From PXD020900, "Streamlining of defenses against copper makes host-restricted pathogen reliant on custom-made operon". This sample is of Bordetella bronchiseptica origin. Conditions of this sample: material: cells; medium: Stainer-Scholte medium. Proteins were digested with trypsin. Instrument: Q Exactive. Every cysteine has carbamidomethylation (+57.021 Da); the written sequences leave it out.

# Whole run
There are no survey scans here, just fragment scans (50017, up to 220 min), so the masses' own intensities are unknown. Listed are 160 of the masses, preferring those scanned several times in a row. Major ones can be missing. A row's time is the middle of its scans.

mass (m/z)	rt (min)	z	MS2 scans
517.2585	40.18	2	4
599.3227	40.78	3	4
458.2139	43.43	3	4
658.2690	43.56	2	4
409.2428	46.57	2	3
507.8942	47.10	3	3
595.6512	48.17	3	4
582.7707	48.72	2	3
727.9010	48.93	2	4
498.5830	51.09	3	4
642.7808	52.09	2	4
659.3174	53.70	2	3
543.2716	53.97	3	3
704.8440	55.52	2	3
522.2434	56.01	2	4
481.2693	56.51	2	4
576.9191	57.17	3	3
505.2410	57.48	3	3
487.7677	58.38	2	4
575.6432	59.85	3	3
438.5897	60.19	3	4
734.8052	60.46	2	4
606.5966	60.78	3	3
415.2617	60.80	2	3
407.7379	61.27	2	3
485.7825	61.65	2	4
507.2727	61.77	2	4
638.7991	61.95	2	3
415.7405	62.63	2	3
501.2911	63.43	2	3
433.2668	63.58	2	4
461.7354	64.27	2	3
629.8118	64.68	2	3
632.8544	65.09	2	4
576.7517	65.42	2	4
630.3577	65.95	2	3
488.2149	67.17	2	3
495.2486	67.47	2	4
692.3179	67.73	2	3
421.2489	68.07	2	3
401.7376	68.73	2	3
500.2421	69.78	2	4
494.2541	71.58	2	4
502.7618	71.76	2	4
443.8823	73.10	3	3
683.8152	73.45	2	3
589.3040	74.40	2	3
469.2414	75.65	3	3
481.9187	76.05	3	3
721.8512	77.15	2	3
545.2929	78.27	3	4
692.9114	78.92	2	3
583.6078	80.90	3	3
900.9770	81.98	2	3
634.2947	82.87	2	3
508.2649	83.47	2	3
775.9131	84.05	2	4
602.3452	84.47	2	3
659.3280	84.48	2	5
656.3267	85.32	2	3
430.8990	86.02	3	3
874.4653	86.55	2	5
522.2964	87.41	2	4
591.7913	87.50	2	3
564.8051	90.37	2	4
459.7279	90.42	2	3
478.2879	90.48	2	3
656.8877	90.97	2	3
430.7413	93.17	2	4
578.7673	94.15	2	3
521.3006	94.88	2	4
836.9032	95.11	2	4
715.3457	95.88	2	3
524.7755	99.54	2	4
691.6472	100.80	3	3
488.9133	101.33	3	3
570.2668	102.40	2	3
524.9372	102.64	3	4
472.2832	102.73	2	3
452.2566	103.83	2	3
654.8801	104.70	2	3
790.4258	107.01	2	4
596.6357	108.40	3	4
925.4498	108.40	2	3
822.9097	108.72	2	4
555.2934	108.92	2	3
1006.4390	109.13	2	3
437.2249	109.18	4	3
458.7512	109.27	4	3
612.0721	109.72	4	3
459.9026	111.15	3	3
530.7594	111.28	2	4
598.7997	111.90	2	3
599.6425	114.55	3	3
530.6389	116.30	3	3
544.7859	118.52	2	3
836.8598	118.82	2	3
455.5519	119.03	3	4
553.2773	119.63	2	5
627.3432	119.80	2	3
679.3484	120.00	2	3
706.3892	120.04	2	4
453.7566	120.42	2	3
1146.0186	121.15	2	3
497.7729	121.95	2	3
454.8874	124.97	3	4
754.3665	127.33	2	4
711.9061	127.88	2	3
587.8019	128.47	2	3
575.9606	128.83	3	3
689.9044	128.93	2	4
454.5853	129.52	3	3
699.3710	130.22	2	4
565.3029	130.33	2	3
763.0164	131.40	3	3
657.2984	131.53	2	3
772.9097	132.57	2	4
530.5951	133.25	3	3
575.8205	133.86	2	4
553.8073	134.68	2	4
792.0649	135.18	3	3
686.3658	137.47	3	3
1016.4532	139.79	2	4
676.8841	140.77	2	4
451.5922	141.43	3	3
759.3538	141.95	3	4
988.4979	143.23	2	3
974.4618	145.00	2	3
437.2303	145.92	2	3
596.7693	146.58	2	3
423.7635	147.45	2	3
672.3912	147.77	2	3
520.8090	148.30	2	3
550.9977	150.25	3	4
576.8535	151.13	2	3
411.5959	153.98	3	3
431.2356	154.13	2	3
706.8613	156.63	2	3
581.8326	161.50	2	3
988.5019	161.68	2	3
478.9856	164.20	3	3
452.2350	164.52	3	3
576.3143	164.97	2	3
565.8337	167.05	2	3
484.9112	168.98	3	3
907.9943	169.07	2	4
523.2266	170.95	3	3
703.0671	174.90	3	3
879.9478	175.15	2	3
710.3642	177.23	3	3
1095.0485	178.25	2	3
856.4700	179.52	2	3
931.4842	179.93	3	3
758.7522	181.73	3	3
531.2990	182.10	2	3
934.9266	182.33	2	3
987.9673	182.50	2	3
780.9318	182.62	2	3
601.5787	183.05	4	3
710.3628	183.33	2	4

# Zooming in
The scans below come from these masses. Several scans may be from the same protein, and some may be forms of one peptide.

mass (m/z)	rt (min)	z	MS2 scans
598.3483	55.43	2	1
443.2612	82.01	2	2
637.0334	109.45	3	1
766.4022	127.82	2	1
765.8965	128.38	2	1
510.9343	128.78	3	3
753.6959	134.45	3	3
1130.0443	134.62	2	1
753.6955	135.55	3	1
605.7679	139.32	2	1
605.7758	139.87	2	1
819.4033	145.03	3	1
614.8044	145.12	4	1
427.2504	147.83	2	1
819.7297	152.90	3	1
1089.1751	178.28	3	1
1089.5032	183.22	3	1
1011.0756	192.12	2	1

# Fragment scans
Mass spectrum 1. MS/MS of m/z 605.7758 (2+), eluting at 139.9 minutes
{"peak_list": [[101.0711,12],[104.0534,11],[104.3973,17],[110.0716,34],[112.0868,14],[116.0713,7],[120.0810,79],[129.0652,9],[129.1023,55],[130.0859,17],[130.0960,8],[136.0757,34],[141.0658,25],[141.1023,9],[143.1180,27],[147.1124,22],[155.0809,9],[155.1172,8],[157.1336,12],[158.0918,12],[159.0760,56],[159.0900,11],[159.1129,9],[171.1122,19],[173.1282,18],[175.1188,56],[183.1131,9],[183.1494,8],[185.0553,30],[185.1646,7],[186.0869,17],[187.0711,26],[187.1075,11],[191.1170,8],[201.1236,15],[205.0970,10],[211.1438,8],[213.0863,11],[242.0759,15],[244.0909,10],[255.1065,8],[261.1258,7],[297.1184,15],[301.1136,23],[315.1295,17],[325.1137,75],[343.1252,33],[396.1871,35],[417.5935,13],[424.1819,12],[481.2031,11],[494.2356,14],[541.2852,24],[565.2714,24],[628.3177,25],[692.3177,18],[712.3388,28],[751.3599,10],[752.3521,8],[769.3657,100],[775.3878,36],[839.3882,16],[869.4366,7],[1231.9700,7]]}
Putative peptide: DAGGAFSPWM[+15.9949]R
Conf.: good
Protein: Phosphoribosylformylglycinamidine synthase (purL, A0A0H3LLV3)
Ion assignments:
104.0534	immonium M
112.0868	immonium R-NH3
120.0810	immonium F
158.0918	y1-NH3
159.0760	a2
159.0900	immonium W
175.1188	y1
186.0869	internal-AGG
187.0711	b2
244.0909	b3
301.1136	b4
541.2852	y4-CH4SO
628.3177	y5-CH4SO
692.3177	y5
775.3878	y6-CH4SO
839.3882	y6

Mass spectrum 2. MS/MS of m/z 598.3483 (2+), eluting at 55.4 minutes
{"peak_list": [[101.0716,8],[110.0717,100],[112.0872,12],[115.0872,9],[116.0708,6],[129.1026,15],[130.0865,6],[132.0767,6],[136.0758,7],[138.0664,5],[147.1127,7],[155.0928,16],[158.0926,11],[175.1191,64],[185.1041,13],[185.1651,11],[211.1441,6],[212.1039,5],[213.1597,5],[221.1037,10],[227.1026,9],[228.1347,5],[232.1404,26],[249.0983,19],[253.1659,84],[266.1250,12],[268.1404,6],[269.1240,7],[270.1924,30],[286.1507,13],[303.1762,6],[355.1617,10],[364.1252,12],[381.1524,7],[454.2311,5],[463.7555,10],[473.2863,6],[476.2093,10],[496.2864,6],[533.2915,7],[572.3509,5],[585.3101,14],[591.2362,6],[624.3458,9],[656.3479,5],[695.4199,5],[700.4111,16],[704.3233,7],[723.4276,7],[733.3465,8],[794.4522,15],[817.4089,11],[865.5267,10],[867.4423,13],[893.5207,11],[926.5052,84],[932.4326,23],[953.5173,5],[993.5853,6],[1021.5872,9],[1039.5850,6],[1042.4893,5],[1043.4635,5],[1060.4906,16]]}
Putative peptide: IRPEQVAVQR
Conf.: firm
Protein: Phosphoribosylformylglycinamidine synthase (purL, A0A0H3LLV3)
Ion assignments:
101.0716	immonium Q
112.0872	immonium R-NH3
158.0926	y1-NH3
175.1191	y1
227.1026	internal-PE
228.1347	internal-QV
253.1659	b2-NH3
270.1924	b2
286.1507	y2-NH3
303.1762	y2
355.1617	internal-PEQ
454.2311	internal-PEQV
463.7555	y8++
473.2863	y4
496.2864	b4
533.2915	y9-NH3++
572.3509	y5
624.3458	b5
700.4111	y6
794.4522	b7
865.5267	a8
893.5207	b8
926.5052	y8
993.5853	a9
1021.5872	b9
Likely co-fragmented peptide: HQDILDEDGR, 2+, precursor 599.28. Ions: y2 232.1404, b2 266.1250, b3 381.1524, y4 476.2093, y5 591.2362, y6 704.3233, y7 817.4089, y8 932.4326, y9 1060.4906

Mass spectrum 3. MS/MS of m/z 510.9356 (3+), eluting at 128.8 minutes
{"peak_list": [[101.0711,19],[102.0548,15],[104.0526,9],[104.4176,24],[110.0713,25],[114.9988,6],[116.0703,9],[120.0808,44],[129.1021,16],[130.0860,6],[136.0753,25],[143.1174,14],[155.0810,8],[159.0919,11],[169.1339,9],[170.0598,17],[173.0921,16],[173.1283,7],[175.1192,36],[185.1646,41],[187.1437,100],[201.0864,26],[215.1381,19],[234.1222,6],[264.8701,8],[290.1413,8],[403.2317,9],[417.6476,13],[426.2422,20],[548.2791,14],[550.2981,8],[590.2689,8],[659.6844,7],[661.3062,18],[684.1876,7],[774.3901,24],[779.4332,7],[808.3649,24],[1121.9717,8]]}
Putative peptide: TLAEAGTILAYHDR
Conf.: good
Protein: Phosphoribosylformylglycinamidine synthase (purL, A0A0H3LLV3)
Ion assignments:
102.0548	immonium E
110.0713	immonium H
136.0753	immonium Y
175.1192	y1
187.1437	a2
215.1381	b2
590.2689	y4
661.3062	y5
774.3901	y6

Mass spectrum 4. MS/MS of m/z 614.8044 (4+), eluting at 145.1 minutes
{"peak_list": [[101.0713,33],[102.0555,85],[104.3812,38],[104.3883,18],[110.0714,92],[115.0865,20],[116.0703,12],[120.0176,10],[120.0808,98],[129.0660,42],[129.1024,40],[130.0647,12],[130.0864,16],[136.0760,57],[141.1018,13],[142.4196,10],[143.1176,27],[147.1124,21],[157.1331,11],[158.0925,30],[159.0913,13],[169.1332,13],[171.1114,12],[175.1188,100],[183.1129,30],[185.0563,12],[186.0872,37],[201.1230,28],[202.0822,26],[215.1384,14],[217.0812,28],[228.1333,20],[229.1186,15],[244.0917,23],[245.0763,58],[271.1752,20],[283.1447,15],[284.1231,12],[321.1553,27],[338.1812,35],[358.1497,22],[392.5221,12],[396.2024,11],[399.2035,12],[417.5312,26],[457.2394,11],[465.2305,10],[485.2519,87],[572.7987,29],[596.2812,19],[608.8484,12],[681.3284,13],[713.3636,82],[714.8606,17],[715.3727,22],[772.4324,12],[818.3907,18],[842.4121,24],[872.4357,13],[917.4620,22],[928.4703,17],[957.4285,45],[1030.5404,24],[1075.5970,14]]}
Putative peptide: GAGLSAHSHVIGGLNGADEVEFYR
Conf.: firm
Protein: Phosphoribosylformylglycinamidine synthase (purL, A0A0H3LLV3)
Ion assignments:
101.0713	a2
102.0555	immonium E
110.0714	immonium H
120.0808	immonium F
129.0660	b2
136.0760	immonium Y
143.1176	internal-GL-CO
158.0925	a3
171.1114	internal-GL
175.1188	y1
183.1129	internal-LS-H2O
186.0872	b3
201.1230	internal-LS
217.0812	internal-DE-CO
228.1333	internal-LN
229.1186	internal-EV
244.0917	internal-GAD
245.0763	internal-DE
321.1553	y2-NH3
338.1812	y2
457.2394	b6
485.2519	y3
572.7987	b13++
596.2812	y4-H2O
681.3284	b8
713.3636	y5
714.8606	b16++
818.3907	b9
842.4121	y6
872.4357	b19++
917.4620	b10
957.4285	y7
1030.5404	b11

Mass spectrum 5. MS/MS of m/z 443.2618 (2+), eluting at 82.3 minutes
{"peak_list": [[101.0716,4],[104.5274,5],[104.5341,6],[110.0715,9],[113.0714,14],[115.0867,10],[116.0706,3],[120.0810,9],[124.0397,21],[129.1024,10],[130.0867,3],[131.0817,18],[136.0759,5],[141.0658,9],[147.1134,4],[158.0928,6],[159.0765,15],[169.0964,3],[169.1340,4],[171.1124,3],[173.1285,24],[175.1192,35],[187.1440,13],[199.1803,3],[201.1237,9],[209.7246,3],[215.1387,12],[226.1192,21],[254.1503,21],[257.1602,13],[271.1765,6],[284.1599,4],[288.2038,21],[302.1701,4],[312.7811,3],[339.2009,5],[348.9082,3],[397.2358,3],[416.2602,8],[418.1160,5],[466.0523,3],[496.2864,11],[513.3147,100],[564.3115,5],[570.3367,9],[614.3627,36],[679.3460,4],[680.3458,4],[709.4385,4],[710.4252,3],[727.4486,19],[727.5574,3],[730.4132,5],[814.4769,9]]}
Putative peptide: ASLTPQLR
Conf.: firm
Protein: Phosphoribosylformylglycinamidine synthase (purL, A0A0H3LLV3)
Ion assignments:
101.0716	immonium Q
131.0817	a2
141.0658	b2-H2O
158.0928	y1-NH3
159.0765	b2
173.1285	internal-SL-CO
175.1192	y1
187.1440	internal-LT-CO
201.1237	internal-SL
215.1387	internal-LT
226.1192	internal-PQ
254.1503	b3-H2O
257.1602	y4++
271.1765	y2-NH3
284.1599	internal-SLT-H2O
288.2038	y2
302.1701	internal-SLT
339.2009	internal-PQL
416.2602	y3
496.2864	y4-NH3
513.3147	y4
614.3627	y5
709.4385	y6-H2O
710.4252	y6-NH3
727.4486	y6
814.4769	y7

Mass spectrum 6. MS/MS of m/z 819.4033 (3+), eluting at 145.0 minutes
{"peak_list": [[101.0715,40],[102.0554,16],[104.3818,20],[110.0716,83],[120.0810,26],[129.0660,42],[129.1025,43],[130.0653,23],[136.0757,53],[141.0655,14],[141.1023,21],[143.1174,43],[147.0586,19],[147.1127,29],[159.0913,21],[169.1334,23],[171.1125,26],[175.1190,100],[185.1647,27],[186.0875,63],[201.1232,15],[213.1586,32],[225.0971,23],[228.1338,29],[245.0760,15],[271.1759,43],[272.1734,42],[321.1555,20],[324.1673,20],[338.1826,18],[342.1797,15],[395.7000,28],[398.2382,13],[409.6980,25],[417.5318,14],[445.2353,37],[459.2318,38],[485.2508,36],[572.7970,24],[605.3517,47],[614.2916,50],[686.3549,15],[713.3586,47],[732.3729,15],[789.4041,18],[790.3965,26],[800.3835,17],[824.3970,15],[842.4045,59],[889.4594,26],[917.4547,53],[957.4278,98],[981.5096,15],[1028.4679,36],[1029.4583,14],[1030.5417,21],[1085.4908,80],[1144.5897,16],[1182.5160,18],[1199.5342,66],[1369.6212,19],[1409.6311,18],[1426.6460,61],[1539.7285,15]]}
Same neutral mass as scan 4, at another charge and at about the same time. Shared peaks include scan 4's b11, b13++, y1, y2, y3, y5, y6 and y7.
Putative peptide: GAGLSAHSHVIGGLNGADEVEFYR
Conf.: firm
Protein: Phosphoribosylformylglycinamidine synthase (purL, A0A0H3LLV3)
Ion assignments:
101.0715	a2
102.0554	immonium E
110.0716	immonium H
120.0810	immonium F
129.0660	b2
136.0757	immonium Y
143.1174	internal-GL-CO
171.1125	internal-GL
175.1190	y1
185.1647	internal-VI-CO
186.0875	b3
201.1232	internal-LS
213.1586	internal-VI
225.0971	internal-HS
228.1338	internal-LN
245.0760	internal-DE
321.1555	y2-NH3
324.1673	internal-SHV
338.1826	y2
342.1797	internal-GGLN
409.6980	b9++
459.2318	b10++
485.2508	y3
572.7970	b13++
614.2916	y4
686.3549	b15++
713.3586	y5
800.3835	b9-H2O
824.3970	y6-H2O
842.4045	y6
889.4594	a10
917.4547	b10
957.4278	y7
1028.4679	y8
1030.5417	b11
1085.4908	y9
1144.5897	b13
1182.5160	y10-NH3
1199.5342	y10
1369.6212	y12
1409.6311	y13-NH3
1426.6460	y13
1539.7285	y14

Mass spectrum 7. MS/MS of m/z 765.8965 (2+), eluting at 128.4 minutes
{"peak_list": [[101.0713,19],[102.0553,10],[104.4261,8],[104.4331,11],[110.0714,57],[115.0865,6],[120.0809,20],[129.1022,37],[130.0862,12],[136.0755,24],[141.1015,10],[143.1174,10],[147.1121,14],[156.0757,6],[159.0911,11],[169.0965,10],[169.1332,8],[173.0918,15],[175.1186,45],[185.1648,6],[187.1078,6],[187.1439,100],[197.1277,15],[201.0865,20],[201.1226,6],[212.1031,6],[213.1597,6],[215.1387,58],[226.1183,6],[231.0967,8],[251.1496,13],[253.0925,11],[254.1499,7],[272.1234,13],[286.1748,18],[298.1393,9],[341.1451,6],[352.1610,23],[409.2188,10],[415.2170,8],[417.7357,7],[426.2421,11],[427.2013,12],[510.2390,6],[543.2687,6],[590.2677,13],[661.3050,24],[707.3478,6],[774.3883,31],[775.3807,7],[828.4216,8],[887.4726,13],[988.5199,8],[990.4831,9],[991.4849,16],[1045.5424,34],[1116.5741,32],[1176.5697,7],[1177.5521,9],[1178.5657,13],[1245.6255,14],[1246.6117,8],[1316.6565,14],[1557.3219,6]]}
The same neutral mass as scan 3, at another charge and at about the same time. The peaks in common include that scan's b2, y1, y4, y5 and y6.
Putative peptide: TLAEAGTILAYHDR
Conf.: firm
Protein: Phosphoribosylformylglycinamidine synthase (purL, A0A0H3LLV3)
Ion assignments:
102.0553	immonium E
110.0714	immonium H
136.0755	immonium Y
173.0918	internal-AE-CO
175.1186	y1
187.1439	a2
197.1277	b2-H2O
201.0865	internal-AE
215.1387	b2
253.0925	internal-HD
272.1234	internal-AEA
286.1748	b3
415.2170	b4
427.2013	y3
590.2677	y4
661.3050	y5
774.3883	y6
887.4726	y7
988.5199	y8
1045.5424	y9
1116.5741	y10
1245.6255	y11
1316.6565	y12

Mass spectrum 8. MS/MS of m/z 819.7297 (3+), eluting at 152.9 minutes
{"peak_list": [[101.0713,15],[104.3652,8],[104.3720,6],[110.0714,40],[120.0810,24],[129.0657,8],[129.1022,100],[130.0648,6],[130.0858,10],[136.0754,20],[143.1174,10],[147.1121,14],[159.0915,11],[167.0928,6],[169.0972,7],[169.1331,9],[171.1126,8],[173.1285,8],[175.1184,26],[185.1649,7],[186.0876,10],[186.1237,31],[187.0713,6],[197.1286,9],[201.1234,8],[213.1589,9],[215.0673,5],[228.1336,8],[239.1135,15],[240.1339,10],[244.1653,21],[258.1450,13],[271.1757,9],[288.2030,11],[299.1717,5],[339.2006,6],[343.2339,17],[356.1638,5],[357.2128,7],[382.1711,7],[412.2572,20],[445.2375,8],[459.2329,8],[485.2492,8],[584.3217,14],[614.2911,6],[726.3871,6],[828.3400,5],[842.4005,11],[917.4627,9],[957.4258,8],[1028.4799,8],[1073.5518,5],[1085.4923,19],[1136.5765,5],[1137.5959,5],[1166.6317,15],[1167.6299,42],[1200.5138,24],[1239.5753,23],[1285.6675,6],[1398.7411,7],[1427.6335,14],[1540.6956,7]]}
Relative to scan 4, the neutral mass is about 0.98 Da heavier. The peaks in common include that scan's b2, b3, b10, y1, y3, y6 and y7.
Putative peptide: GAGLSAHSHVIGGLN[+0.9840]GADEVEFYR
Conf.: good
Protein: Phosphoribosylformylglycinamidine synthase (purL, A0A0H3LLV3)
Ion assignments:
101.0713	a2
110.0714	immonium H
120.0810	immonium F
129.0657	b2
136.0754	immonium Y
175.1184	y1
186.0876	b3
228.1336	internal-IGG
240.1339	internal-GLS-H2O
258.1450	internal-GLS
271.1757	a4
299.1717	b4
459.2329	b10++
485.2492	y3
614.2911	y4
842.4005	y6
917.4627	b10
957.4258	y7
1028.4799	y8
1085.4923	y9
1200.5138	y10
1427.6335	y13

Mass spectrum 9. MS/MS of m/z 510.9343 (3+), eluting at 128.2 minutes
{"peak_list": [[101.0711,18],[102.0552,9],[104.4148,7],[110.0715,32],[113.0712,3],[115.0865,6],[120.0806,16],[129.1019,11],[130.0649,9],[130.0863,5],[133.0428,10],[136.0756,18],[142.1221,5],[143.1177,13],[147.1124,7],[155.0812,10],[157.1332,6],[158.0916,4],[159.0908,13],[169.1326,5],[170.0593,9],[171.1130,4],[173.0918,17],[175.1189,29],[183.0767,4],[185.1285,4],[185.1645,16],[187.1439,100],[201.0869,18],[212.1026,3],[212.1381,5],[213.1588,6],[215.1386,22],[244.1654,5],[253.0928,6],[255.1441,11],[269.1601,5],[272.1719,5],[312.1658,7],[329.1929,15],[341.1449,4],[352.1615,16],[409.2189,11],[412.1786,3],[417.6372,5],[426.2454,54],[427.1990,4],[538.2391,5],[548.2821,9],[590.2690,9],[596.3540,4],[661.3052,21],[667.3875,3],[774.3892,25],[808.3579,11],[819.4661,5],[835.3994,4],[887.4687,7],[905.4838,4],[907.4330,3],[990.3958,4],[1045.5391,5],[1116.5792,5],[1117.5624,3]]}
The same neutral mass as scan 7, at another charge and at about the same time. The peaks in common include that scan's b2, y1, y4, y5, y6, y7, y9 and y10.
Putative peptide: TLAEAGTILAYHDR
Conf.: firm
Protein: Phosphoribosylformylglycinamidine synthase (purL, A0A0H3LLV3)
Ion assignments:
102.0552	immonium E
110.0715	immonium H
136.0756	immonium Y
158.0916	y1-NH3
175.1189	y1
187.1439	a2
215.1386	b2
590.2690	y4
661.3052	y5
774.3892	y6
887.4687	y7
1045.5391	y9
1116.5792	y10

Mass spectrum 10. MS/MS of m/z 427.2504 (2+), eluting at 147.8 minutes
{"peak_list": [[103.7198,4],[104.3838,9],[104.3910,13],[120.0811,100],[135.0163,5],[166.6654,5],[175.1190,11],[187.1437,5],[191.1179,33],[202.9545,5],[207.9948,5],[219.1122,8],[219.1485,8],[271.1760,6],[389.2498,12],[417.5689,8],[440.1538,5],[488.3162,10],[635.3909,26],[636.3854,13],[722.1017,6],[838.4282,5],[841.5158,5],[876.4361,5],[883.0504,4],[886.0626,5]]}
Putative peptide: AFFVTIR
Conf.: firm
Protein: Phosphoribosylformylglycinamidine synthase (purL, A0A0H3LLV3)
Ion assignments:
120.0811	immonium F
175.1190	y1
191.1179	a2
219.1122	b2
271.1760	y2-NH3
389.2498	y3
488.3162	y4
635.3909	y5

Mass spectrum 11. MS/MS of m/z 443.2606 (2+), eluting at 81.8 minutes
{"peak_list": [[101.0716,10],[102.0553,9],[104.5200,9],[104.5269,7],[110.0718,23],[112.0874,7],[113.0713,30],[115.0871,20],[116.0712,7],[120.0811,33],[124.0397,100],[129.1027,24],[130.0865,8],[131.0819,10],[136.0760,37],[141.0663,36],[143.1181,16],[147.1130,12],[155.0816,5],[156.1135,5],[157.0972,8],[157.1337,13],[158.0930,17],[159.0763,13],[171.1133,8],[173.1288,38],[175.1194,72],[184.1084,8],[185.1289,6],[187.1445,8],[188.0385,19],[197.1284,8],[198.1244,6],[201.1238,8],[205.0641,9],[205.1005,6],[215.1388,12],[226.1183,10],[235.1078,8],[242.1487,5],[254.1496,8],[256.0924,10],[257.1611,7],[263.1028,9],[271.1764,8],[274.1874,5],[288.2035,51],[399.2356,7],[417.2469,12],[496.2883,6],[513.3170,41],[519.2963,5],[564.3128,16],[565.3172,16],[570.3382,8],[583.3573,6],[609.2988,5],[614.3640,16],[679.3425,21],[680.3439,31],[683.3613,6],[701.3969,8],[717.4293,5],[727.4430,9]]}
The same precursor as scan 5. Shared peaks include scan 5's b2, y1, y2, y4, y4++, y5 and y6.
Putative peptide: ASLTPQLR
Conf.: firm
Protein: Phosphoribosylformylglycinamidine synthase (purL, A0A0H3LLV3)
Ion assignments:
101.0716	immonium Q
112.0874	immonium R-NH3
131.0819	a2
141.0663	b2-H2O
158.0930	y1-NH3
159.0763	b2
175.1194	y1
254.1496	b3-H2O
257.1611	y4++
271.1764	y2-NH3
288.2035	y2
399.2356	y3-NH3
496.2883	y4-NH3
513.3170	y4
614.3640	y5
727.4430	y6

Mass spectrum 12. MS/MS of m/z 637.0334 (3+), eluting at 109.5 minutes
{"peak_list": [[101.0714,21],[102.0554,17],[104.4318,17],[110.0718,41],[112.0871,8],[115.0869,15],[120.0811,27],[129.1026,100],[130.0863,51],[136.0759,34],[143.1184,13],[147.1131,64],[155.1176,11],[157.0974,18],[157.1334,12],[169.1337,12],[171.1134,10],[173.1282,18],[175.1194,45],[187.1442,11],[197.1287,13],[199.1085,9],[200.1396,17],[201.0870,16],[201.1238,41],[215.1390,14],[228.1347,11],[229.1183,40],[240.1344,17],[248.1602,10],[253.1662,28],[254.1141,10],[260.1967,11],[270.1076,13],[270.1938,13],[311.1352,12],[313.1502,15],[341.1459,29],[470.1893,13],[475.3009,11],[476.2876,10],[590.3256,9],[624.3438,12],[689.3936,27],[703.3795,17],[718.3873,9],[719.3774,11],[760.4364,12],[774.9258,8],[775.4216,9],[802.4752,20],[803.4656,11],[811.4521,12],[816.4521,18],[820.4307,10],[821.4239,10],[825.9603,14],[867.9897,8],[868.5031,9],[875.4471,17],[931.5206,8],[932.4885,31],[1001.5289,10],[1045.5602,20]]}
Putative peptide: IRPEQVAVQREELTLK
Conf.: good
Protein: Phosphoribosylformylglycinamidine synthase (purL, A0A0H3LLV3)
Ion assignments:
101.0714	immonium Q
102.0554	immonium E
112.0871	immonium R-NH3
129.1026	y1-H2O
130.0863	y1-NH3
147.1131	y1
175.1194	b3-H2O++
240.1344	b4-NH3++
253.1662	b2-NH3
260.1967	y2
270.1938	b2
624.3438	b5
718.3873	b12++
774.9258	b13++
775.4216	b13++ isotope
811.4521	y14-H2O++
816.4521	b14-H2O++

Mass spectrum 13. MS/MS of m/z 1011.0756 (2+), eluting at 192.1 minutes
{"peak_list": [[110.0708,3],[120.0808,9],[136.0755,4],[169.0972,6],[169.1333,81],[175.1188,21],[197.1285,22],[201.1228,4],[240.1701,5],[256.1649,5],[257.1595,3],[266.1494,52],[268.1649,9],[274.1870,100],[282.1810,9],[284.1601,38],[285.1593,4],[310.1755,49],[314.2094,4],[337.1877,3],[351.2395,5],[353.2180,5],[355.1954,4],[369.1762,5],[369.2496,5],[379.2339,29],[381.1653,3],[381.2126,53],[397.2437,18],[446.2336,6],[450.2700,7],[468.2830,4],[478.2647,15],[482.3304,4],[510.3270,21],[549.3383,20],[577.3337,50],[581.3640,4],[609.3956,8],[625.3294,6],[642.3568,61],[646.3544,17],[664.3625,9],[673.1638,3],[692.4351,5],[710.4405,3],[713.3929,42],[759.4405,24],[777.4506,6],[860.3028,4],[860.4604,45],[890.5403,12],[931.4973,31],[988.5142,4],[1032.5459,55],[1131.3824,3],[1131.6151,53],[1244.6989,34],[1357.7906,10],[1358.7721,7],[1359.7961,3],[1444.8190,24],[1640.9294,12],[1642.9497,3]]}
Putative peptide: [-17.0265]-QVVAPVSLIVTAFAPVGDVR
Conf.: firm
Protein: Phosphoribosylformylglycinamidine synthase (purL, A0A0H3LLV3)
Ion assignments:
120.0808	immonium F
169.0972	internal-AP
169.1333	internal-PV-CO
175.1188	y1
197.1285	internal-PV
201.1228	internal-SL
257.1595	y2-NH3
266.1494	internal-PVS-H2O
268.1649	internal-VAP
274.1870	y2
282.1810	a3
284.1601	internal-PVS
310.1755	b3
314.2094	internal-SLI
353.2180	a4
355.1954	internal-APVS
369.1762	internal-PVGD
381.2126	b4
397.2437	internal-PVSL
446.2336	y4
450.2700	a5
478.2647	b5
510.3270	internal-PVSLI
549.3383	a6
577.3337	b6
609.3956	internal-PVSLIV
625.3294	y6-NH3
642.3568	y6
646.3544	b7-H2O
664.3625	b7
713.3929	y7
759.4405	b8-H2O
777.4506	b8
860.4604	y8
890.5403	b9
931.4973	y9
1032.5459	y10
1131.6151	y11
1244.6989	y12
1357.7906	y13
1444.8190	y14
1640.9294	y16

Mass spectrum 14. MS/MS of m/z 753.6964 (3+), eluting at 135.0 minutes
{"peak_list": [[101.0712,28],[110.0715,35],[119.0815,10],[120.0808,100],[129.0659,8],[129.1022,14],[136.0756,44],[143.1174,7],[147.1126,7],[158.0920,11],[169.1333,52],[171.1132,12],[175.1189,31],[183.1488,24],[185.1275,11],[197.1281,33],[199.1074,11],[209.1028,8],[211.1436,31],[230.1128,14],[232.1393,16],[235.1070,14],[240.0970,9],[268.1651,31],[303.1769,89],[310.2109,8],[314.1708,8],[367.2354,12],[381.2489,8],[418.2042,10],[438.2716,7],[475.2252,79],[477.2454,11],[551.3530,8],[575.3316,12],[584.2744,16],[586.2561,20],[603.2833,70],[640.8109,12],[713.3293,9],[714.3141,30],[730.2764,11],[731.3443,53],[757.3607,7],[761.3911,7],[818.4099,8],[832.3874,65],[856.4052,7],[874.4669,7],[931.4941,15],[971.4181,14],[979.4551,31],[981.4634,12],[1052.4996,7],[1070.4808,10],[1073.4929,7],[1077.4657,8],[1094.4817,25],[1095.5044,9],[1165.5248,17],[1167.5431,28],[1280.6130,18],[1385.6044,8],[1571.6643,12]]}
Putative peptide: IPVAVAHGEGYADFTQQGDAGR
Conf.: firm
Protein: Phosphoribosylformylglycinamidine synthase (purL, A0A0H3LLV3)
Ion assignments:
101.0712	immonium Q
110.0715	immonium H
120.0808	immonium F
129.0659	internal-AG
136.0756	immonium Y
143.1174	internal-VA-CO
158.0920	y1-NH3
169.1333	internal-PV-CO
171.1132	internal-VA
175.1189	y1
183.1488	a2
197.1281	internal-PV
209.1028	internal-AH
211.1436	b2
230.1128	internal-TQ
232.1393	y2
235.1070	internal-YA
268.1651	internal-PVA
303.1769	y3
310.2109	b3
367.2354	internal-PVAV
381.2489	b4
418.2042	y4
438.2716	internal-PVAVA
475.2252	y5
551.3530	b6
575.3316	internal-PVAVAH
586.2561	y6-NH3
603.2833	y6
640.8109	b13++
713.3293	y7-H2O
714.3141	y7-NH3
731.3443	y7
832.3874	y8
874.4669	b9
931.4941	b10
979.4551	y9
1073.4929	y21++
1077.4657	y10-NH3
1094.4817	y10
1165.5248	y11
1280.6130	b13
1385.6044	y13
1571.6643	y15

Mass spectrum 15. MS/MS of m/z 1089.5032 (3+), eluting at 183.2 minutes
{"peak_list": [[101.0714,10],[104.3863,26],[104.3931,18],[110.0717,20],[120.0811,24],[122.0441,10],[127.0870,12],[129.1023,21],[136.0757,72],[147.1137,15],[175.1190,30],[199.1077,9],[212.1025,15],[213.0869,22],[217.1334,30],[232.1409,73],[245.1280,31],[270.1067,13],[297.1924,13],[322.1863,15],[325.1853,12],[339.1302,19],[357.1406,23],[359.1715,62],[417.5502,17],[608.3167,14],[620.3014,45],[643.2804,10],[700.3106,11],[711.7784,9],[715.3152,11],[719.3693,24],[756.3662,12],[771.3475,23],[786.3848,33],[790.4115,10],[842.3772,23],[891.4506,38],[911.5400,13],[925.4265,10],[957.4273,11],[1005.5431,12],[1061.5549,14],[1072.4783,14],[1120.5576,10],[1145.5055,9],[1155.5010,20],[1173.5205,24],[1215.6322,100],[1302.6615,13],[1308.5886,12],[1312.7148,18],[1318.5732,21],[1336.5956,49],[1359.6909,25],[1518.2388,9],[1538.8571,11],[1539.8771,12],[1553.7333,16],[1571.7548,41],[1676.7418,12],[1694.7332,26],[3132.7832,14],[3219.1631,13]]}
Putative peptide: YIDNHGAATETYPFNPN[+0.9840]GSPGGLTAVTTADGR at M+1
Conf.: good
Protein: Phosphoribosylformylglycinamidine synthase (purL, A0A0H3LLV3)
Ion assignments:
110.0717	immonium H
120.0811	immonium F
136.0757	immonium Y
175.1190	y1
212.1025	internal-NP
213.0869	internal-PN[+0.9840]
217.1334	internal-PF-CO
232.1409	y2
245.1280	internal-PF
270.1067	internal-PN[+0.9840]G
325.1853	internal-PGGL
357.1406	internal-PN[+0.9840]GS
359.1715	internal-PFN
608.3167	y13++
620.3014	y6
643.2804	b5
700.3106	b6
719.3693	y7
771.3475	b7
786.3848	y17++
790.4115	y8
842.3772	b8
891.4506	y9
925.4265	b9-H2O
1061.5549	y11
1072.4783	b10
1155.5010	b11-H2O
1173.5205	b11
1215.6322	y13
1302.6615	y14
1308.5886	a12
1318.5732	b12-H2O
1336.5956	b12
1359.6909	y15
1553.7333	y17-H2O
1571.7548	y17
1676.7418	b15-H2O
1694.7332	b15

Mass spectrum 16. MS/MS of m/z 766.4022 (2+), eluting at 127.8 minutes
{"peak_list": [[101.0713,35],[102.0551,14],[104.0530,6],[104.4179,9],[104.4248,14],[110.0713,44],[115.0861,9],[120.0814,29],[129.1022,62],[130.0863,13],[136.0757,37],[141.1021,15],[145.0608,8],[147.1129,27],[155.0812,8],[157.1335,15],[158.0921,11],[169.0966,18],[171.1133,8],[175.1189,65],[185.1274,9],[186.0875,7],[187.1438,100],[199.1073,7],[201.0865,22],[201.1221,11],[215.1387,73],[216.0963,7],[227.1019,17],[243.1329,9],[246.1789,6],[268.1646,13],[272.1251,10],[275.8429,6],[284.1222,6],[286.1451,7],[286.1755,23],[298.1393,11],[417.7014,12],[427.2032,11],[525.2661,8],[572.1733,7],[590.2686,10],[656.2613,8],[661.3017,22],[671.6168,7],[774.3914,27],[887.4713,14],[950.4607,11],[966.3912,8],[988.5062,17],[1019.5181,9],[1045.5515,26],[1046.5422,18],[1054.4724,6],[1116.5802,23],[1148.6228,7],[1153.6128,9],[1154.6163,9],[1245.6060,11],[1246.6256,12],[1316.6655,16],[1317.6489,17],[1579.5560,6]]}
Putative peptide: TLAEAGTILAYHDR at M+1
Conf.: firm
Protein: Phosphoribosylformylglycinamidine synthase (purL, A0A0H3LLV3)
Ion assignments:
102.0551	immonium E
110.0713	immonium H
136.0757	immonium Y
157.1335	internal-LA-CO
158.0921	y1-NH3
175.1189	y1
185.1274	internal-LA
187.1438	a2
201.0865	internal-AE
215.1387	b2
268.1646	b3-H2O
272.1251	internal-AEA
286.1755	b3
427.2032	y3
525.2661	b6-H2O
590.2686	y4
661.3017	y5
774.3914	y6
887.4713	y7
988.5062	y8
1045.5515	y9
1116.5802	y10
1245.6060	y11
1316.6655	y12

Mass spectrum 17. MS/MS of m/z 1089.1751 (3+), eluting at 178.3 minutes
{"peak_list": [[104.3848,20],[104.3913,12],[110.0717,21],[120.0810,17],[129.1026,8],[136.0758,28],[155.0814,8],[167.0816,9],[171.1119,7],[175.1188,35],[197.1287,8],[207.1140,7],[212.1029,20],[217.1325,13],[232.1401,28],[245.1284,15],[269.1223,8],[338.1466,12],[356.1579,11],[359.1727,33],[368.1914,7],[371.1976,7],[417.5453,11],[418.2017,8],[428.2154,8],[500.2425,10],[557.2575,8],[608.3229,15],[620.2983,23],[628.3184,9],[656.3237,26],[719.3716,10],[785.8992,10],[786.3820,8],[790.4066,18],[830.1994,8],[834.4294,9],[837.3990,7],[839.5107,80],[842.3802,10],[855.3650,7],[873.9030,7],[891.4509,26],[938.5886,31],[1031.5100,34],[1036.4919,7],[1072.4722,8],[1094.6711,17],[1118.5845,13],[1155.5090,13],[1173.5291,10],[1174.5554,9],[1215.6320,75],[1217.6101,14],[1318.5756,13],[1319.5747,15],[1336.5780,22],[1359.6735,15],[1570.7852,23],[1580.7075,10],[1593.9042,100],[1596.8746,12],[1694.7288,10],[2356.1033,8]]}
Putative peptide: YIDNHGAATETYPFNPNGSPGGLTAVTTADGR at M+1
Conf.: fair
Close rivals: YIDNHGAATETYPFN[+0.9840]PNGSPGGLTAVTTADGR [speculative]; YIDNHGAATETYPFNPN[+0.9840]GSPGGLTAVTTADGR [speculative]
The 1 Da shift has two readings: isotope or deamidation.
Protein: Phosphoribosylformylglycinamidine synthase (purL, A0A0H3LLV3)
Ion assignments for the first candidate:
110.0717	immonium H
120.0810	immonium F
136.0758	immonium Y
155.0814	internal-PG
171.1119	internal-GL
175.1188	y1
212.1029	internal-NP
217.1325	internal-PF-CO
232.1401	y2
245.1284	internal-PF
269.1223	internal-PNG
356.1579	internal-PNGS
359.1727	internal-PFN
418.2017	y4
608.3229	y13++
620.2983	y6
719.3716	y7
785.8992	y17++
790.4066	y8
842.3802	b8
891.4509	y9
1072.4722	b10
1118.5845	y12
1155.5090	b11-H2O
1173.5291	b11
1215.6320	y13
1318.5756	b12-H2O
1319.5747	b12-NH3
1336.5780	b12
1359.6735	y15
1570.7852	y17
1580.7075	b14
1694.7288	b15
2356.1033	b23-H2O

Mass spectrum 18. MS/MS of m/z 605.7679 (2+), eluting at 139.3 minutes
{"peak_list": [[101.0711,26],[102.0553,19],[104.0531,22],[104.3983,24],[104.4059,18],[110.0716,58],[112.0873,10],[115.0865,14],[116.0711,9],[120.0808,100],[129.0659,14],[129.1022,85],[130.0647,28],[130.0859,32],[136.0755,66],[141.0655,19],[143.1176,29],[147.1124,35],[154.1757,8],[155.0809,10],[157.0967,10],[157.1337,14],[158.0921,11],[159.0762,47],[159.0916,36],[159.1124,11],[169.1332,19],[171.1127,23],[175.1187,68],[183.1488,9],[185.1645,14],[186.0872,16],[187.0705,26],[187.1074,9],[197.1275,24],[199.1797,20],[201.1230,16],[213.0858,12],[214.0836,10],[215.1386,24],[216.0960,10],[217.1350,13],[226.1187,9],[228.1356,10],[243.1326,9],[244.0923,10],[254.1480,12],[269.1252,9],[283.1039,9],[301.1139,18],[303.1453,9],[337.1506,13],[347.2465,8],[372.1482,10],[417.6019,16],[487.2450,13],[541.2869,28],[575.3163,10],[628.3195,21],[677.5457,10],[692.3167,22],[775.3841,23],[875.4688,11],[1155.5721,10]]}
The same precursor as scan 1. Recurring here: that scan's b2, b3, b4, y1 and y5.
Putative peptide: DAGGAFSPWM[+15.9949]R
Conf.: firm
Protein: Phosphoribosylformylglycinamidine synthase (purL, A0A0H3LLV3)
Ion assignments:
104.0531	immonium M
112.0873	immonium R-NH3
120.0808	immonium F
158.0921	y1-NH3
159.0762	a2
159.0916	immonium W
175.1187	y1
186.0872	internal-AGG
187.0705	b2
216.0960	a3
244.0923	b3
283.1039	b4-H2O
301.1139	b4
372.1482	b5
541.2869	y4-CH4SO
628.3195	y5-CH4SO
692.3167	y5
775.3841	y6-CH4SO

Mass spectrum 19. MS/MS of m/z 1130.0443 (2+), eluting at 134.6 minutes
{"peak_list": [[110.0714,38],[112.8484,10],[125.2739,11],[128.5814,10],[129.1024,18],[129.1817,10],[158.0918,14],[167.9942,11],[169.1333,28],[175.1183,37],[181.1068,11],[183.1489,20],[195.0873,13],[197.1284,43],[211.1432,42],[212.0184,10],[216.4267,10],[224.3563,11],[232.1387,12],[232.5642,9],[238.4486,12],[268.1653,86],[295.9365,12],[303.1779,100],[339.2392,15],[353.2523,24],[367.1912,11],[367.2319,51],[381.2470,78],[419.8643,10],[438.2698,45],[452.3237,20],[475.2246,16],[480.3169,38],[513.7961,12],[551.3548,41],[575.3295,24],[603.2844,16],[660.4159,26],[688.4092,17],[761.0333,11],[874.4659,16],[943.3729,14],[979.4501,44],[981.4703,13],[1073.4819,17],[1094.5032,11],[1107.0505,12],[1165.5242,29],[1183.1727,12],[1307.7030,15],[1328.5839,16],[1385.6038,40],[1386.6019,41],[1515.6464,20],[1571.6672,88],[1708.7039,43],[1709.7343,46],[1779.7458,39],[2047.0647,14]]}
The same neutral mass as scan 14, at another charge and at about the same time. Shared peaks include that scan's y5, y6, y9, y10, y11, y13, y15 and y21++.
Putative peptide: IPVAVAHGEGYADFTQQGDAGR
Conf.: firm
Protein: Phosphoribosylformylglycinamidine synthase (purL, A0A0H3LLV3)
Ion assignments:
110.0714	immonium H
158.0918	y1-NH3
169.1333	internal-PV-CO
175.1183	y1
183.1489	a2
195.0873	internal-HG
197.1284	internal-PV
211.1432	b2
232.1387	y2
268.1653	internal-PVA
303.1779	y3
353.2523	a4
367.2319	internal-PVAV
381.2470	b4
438.2698	internal-PVAVA
452.3237	a5
475.2246	y5
480.3169	b5
551.3548	b6
575.3295	internal-PVAVAH
603.2844	y6
660.4159	a7
688.4092	b7
874.4659	b9
979.4501	y9
1073.4819	y21++
1094.5032	y10
1165.5242	y11
1328.5839	y12
1385.6038	y13
1386.6019	y13 isotope
1571.6672	y15
1708.7039	y16
1779.7458	y17

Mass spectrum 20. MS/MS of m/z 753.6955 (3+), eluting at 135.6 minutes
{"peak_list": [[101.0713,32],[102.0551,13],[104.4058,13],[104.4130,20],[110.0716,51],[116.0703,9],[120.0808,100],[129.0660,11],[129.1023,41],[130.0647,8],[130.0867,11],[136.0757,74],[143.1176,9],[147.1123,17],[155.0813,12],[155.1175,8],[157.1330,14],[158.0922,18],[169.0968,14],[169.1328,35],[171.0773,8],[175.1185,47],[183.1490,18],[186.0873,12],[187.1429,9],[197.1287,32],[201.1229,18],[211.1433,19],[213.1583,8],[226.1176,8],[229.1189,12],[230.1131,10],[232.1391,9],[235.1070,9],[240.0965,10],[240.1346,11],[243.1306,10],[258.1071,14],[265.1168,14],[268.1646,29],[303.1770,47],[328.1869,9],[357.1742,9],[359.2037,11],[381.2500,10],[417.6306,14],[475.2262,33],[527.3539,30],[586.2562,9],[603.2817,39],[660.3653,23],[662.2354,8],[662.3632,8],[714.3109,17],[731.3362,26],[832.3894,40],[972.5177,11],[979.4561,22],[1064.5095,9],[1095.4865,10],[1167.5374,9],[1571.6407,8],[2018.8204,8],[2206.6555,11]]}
Same precursor as scan 14. Recurring here: scan 14's y1, y2, y3, y5, y6, y7, y8 and y9.
Putative peptide: IPVAVAHGEGYADFTQQGDAGR
Conf.: firm
Protein: Phosphoribosylformylglycinamidine synthase (purL, A0A0H3LLV3)
Ion assignments:
101.0713	immonium Q
102.0551	immonium E
110.0716	immonium H
120.0808	immonium F
129.0660	internal-AG
136.0757	immonium Y
158.0922	y1-NH3
169.1328	internal-PV-CO
175.1185	y1
183.1490	a2
186.0873	internal-QG
197.1287	internal-PV
211.1433	b2
230.1131	internal-TQ
232.1391	y2
235.1070	internal-YA
268.1646	internal-PVA
303.1770	y3
381.2500	b4
475.2262	y5
586.2562	y6-NH3
603.2817	y6
714.3109	y7-NH3
731.3362	y7
832.3894	y8
979.4561	y9

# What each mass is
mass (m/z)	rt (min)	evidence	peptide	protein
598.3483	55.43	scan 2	IRPEQVAVQR	purL
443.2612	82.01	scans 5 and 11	ASLTPQLR	purL
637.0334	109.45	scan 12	IRPEQVAVQREELTLK	purL
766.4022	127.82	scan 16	TLAEAGTILAYHDR at M+1	purL
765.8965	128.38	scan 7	TLAEAGTILAYHDR	purL
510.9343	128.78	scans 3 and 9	TLAEAGTILAYHDR	purL
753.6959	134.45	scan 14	IPVAVAHGEGYADFTQQGDAGR	purL
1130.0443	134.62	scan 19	IPVAVAHGEGYADFTQQGDAGR	purL
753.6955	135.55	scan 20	IPVAVAHGEGYADFTQQGDAGR	purL
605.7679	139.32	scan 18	DAGGAFSPWM[+15.9949]R	purL
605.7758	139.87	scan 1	DAGGAFSPWM[+15.9949]R	purL
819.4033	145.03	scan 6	GAGLSAHSHVIGGLNGADEVEFYR	purL
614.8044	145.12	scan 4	GAGLSAHSHVIGGLNGADEVEFYR	purL
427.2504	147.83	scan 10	AFFVTIR	purL
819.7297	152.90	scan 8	GAGLSAHSHVIGGLN[+0.9840]GADEVEFYR	purL
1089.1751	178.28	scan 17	YIDNHGAATETYPFNPNGSPGGLTAVTTADGR at M+1 (uncertain)	purL
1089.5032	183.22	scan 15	YIDNHGAATETYPFNPN[+0.9840]GSPGGLTAVTTADGR at M+1	purL
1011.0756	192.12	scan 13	[-17.0265]-QVVAPVSLIVTAFAPVGDVR	purL

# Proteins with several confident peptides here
- Scans 1, 2, 3, 4, 5, 6, 7, 8, 9, 10, 11, 12, 13, 14, 15, 16, 17, 18, 19 and 20: 10 peptides of Phosphoribosylformylglycinamidine synthase (purL, A0A0H3LLV3). These scans cover residues 819-846, 893-913, 954-969, 996-1019, 1241-1262, 1269-1300 and 1328-1338 of its 1348 residues.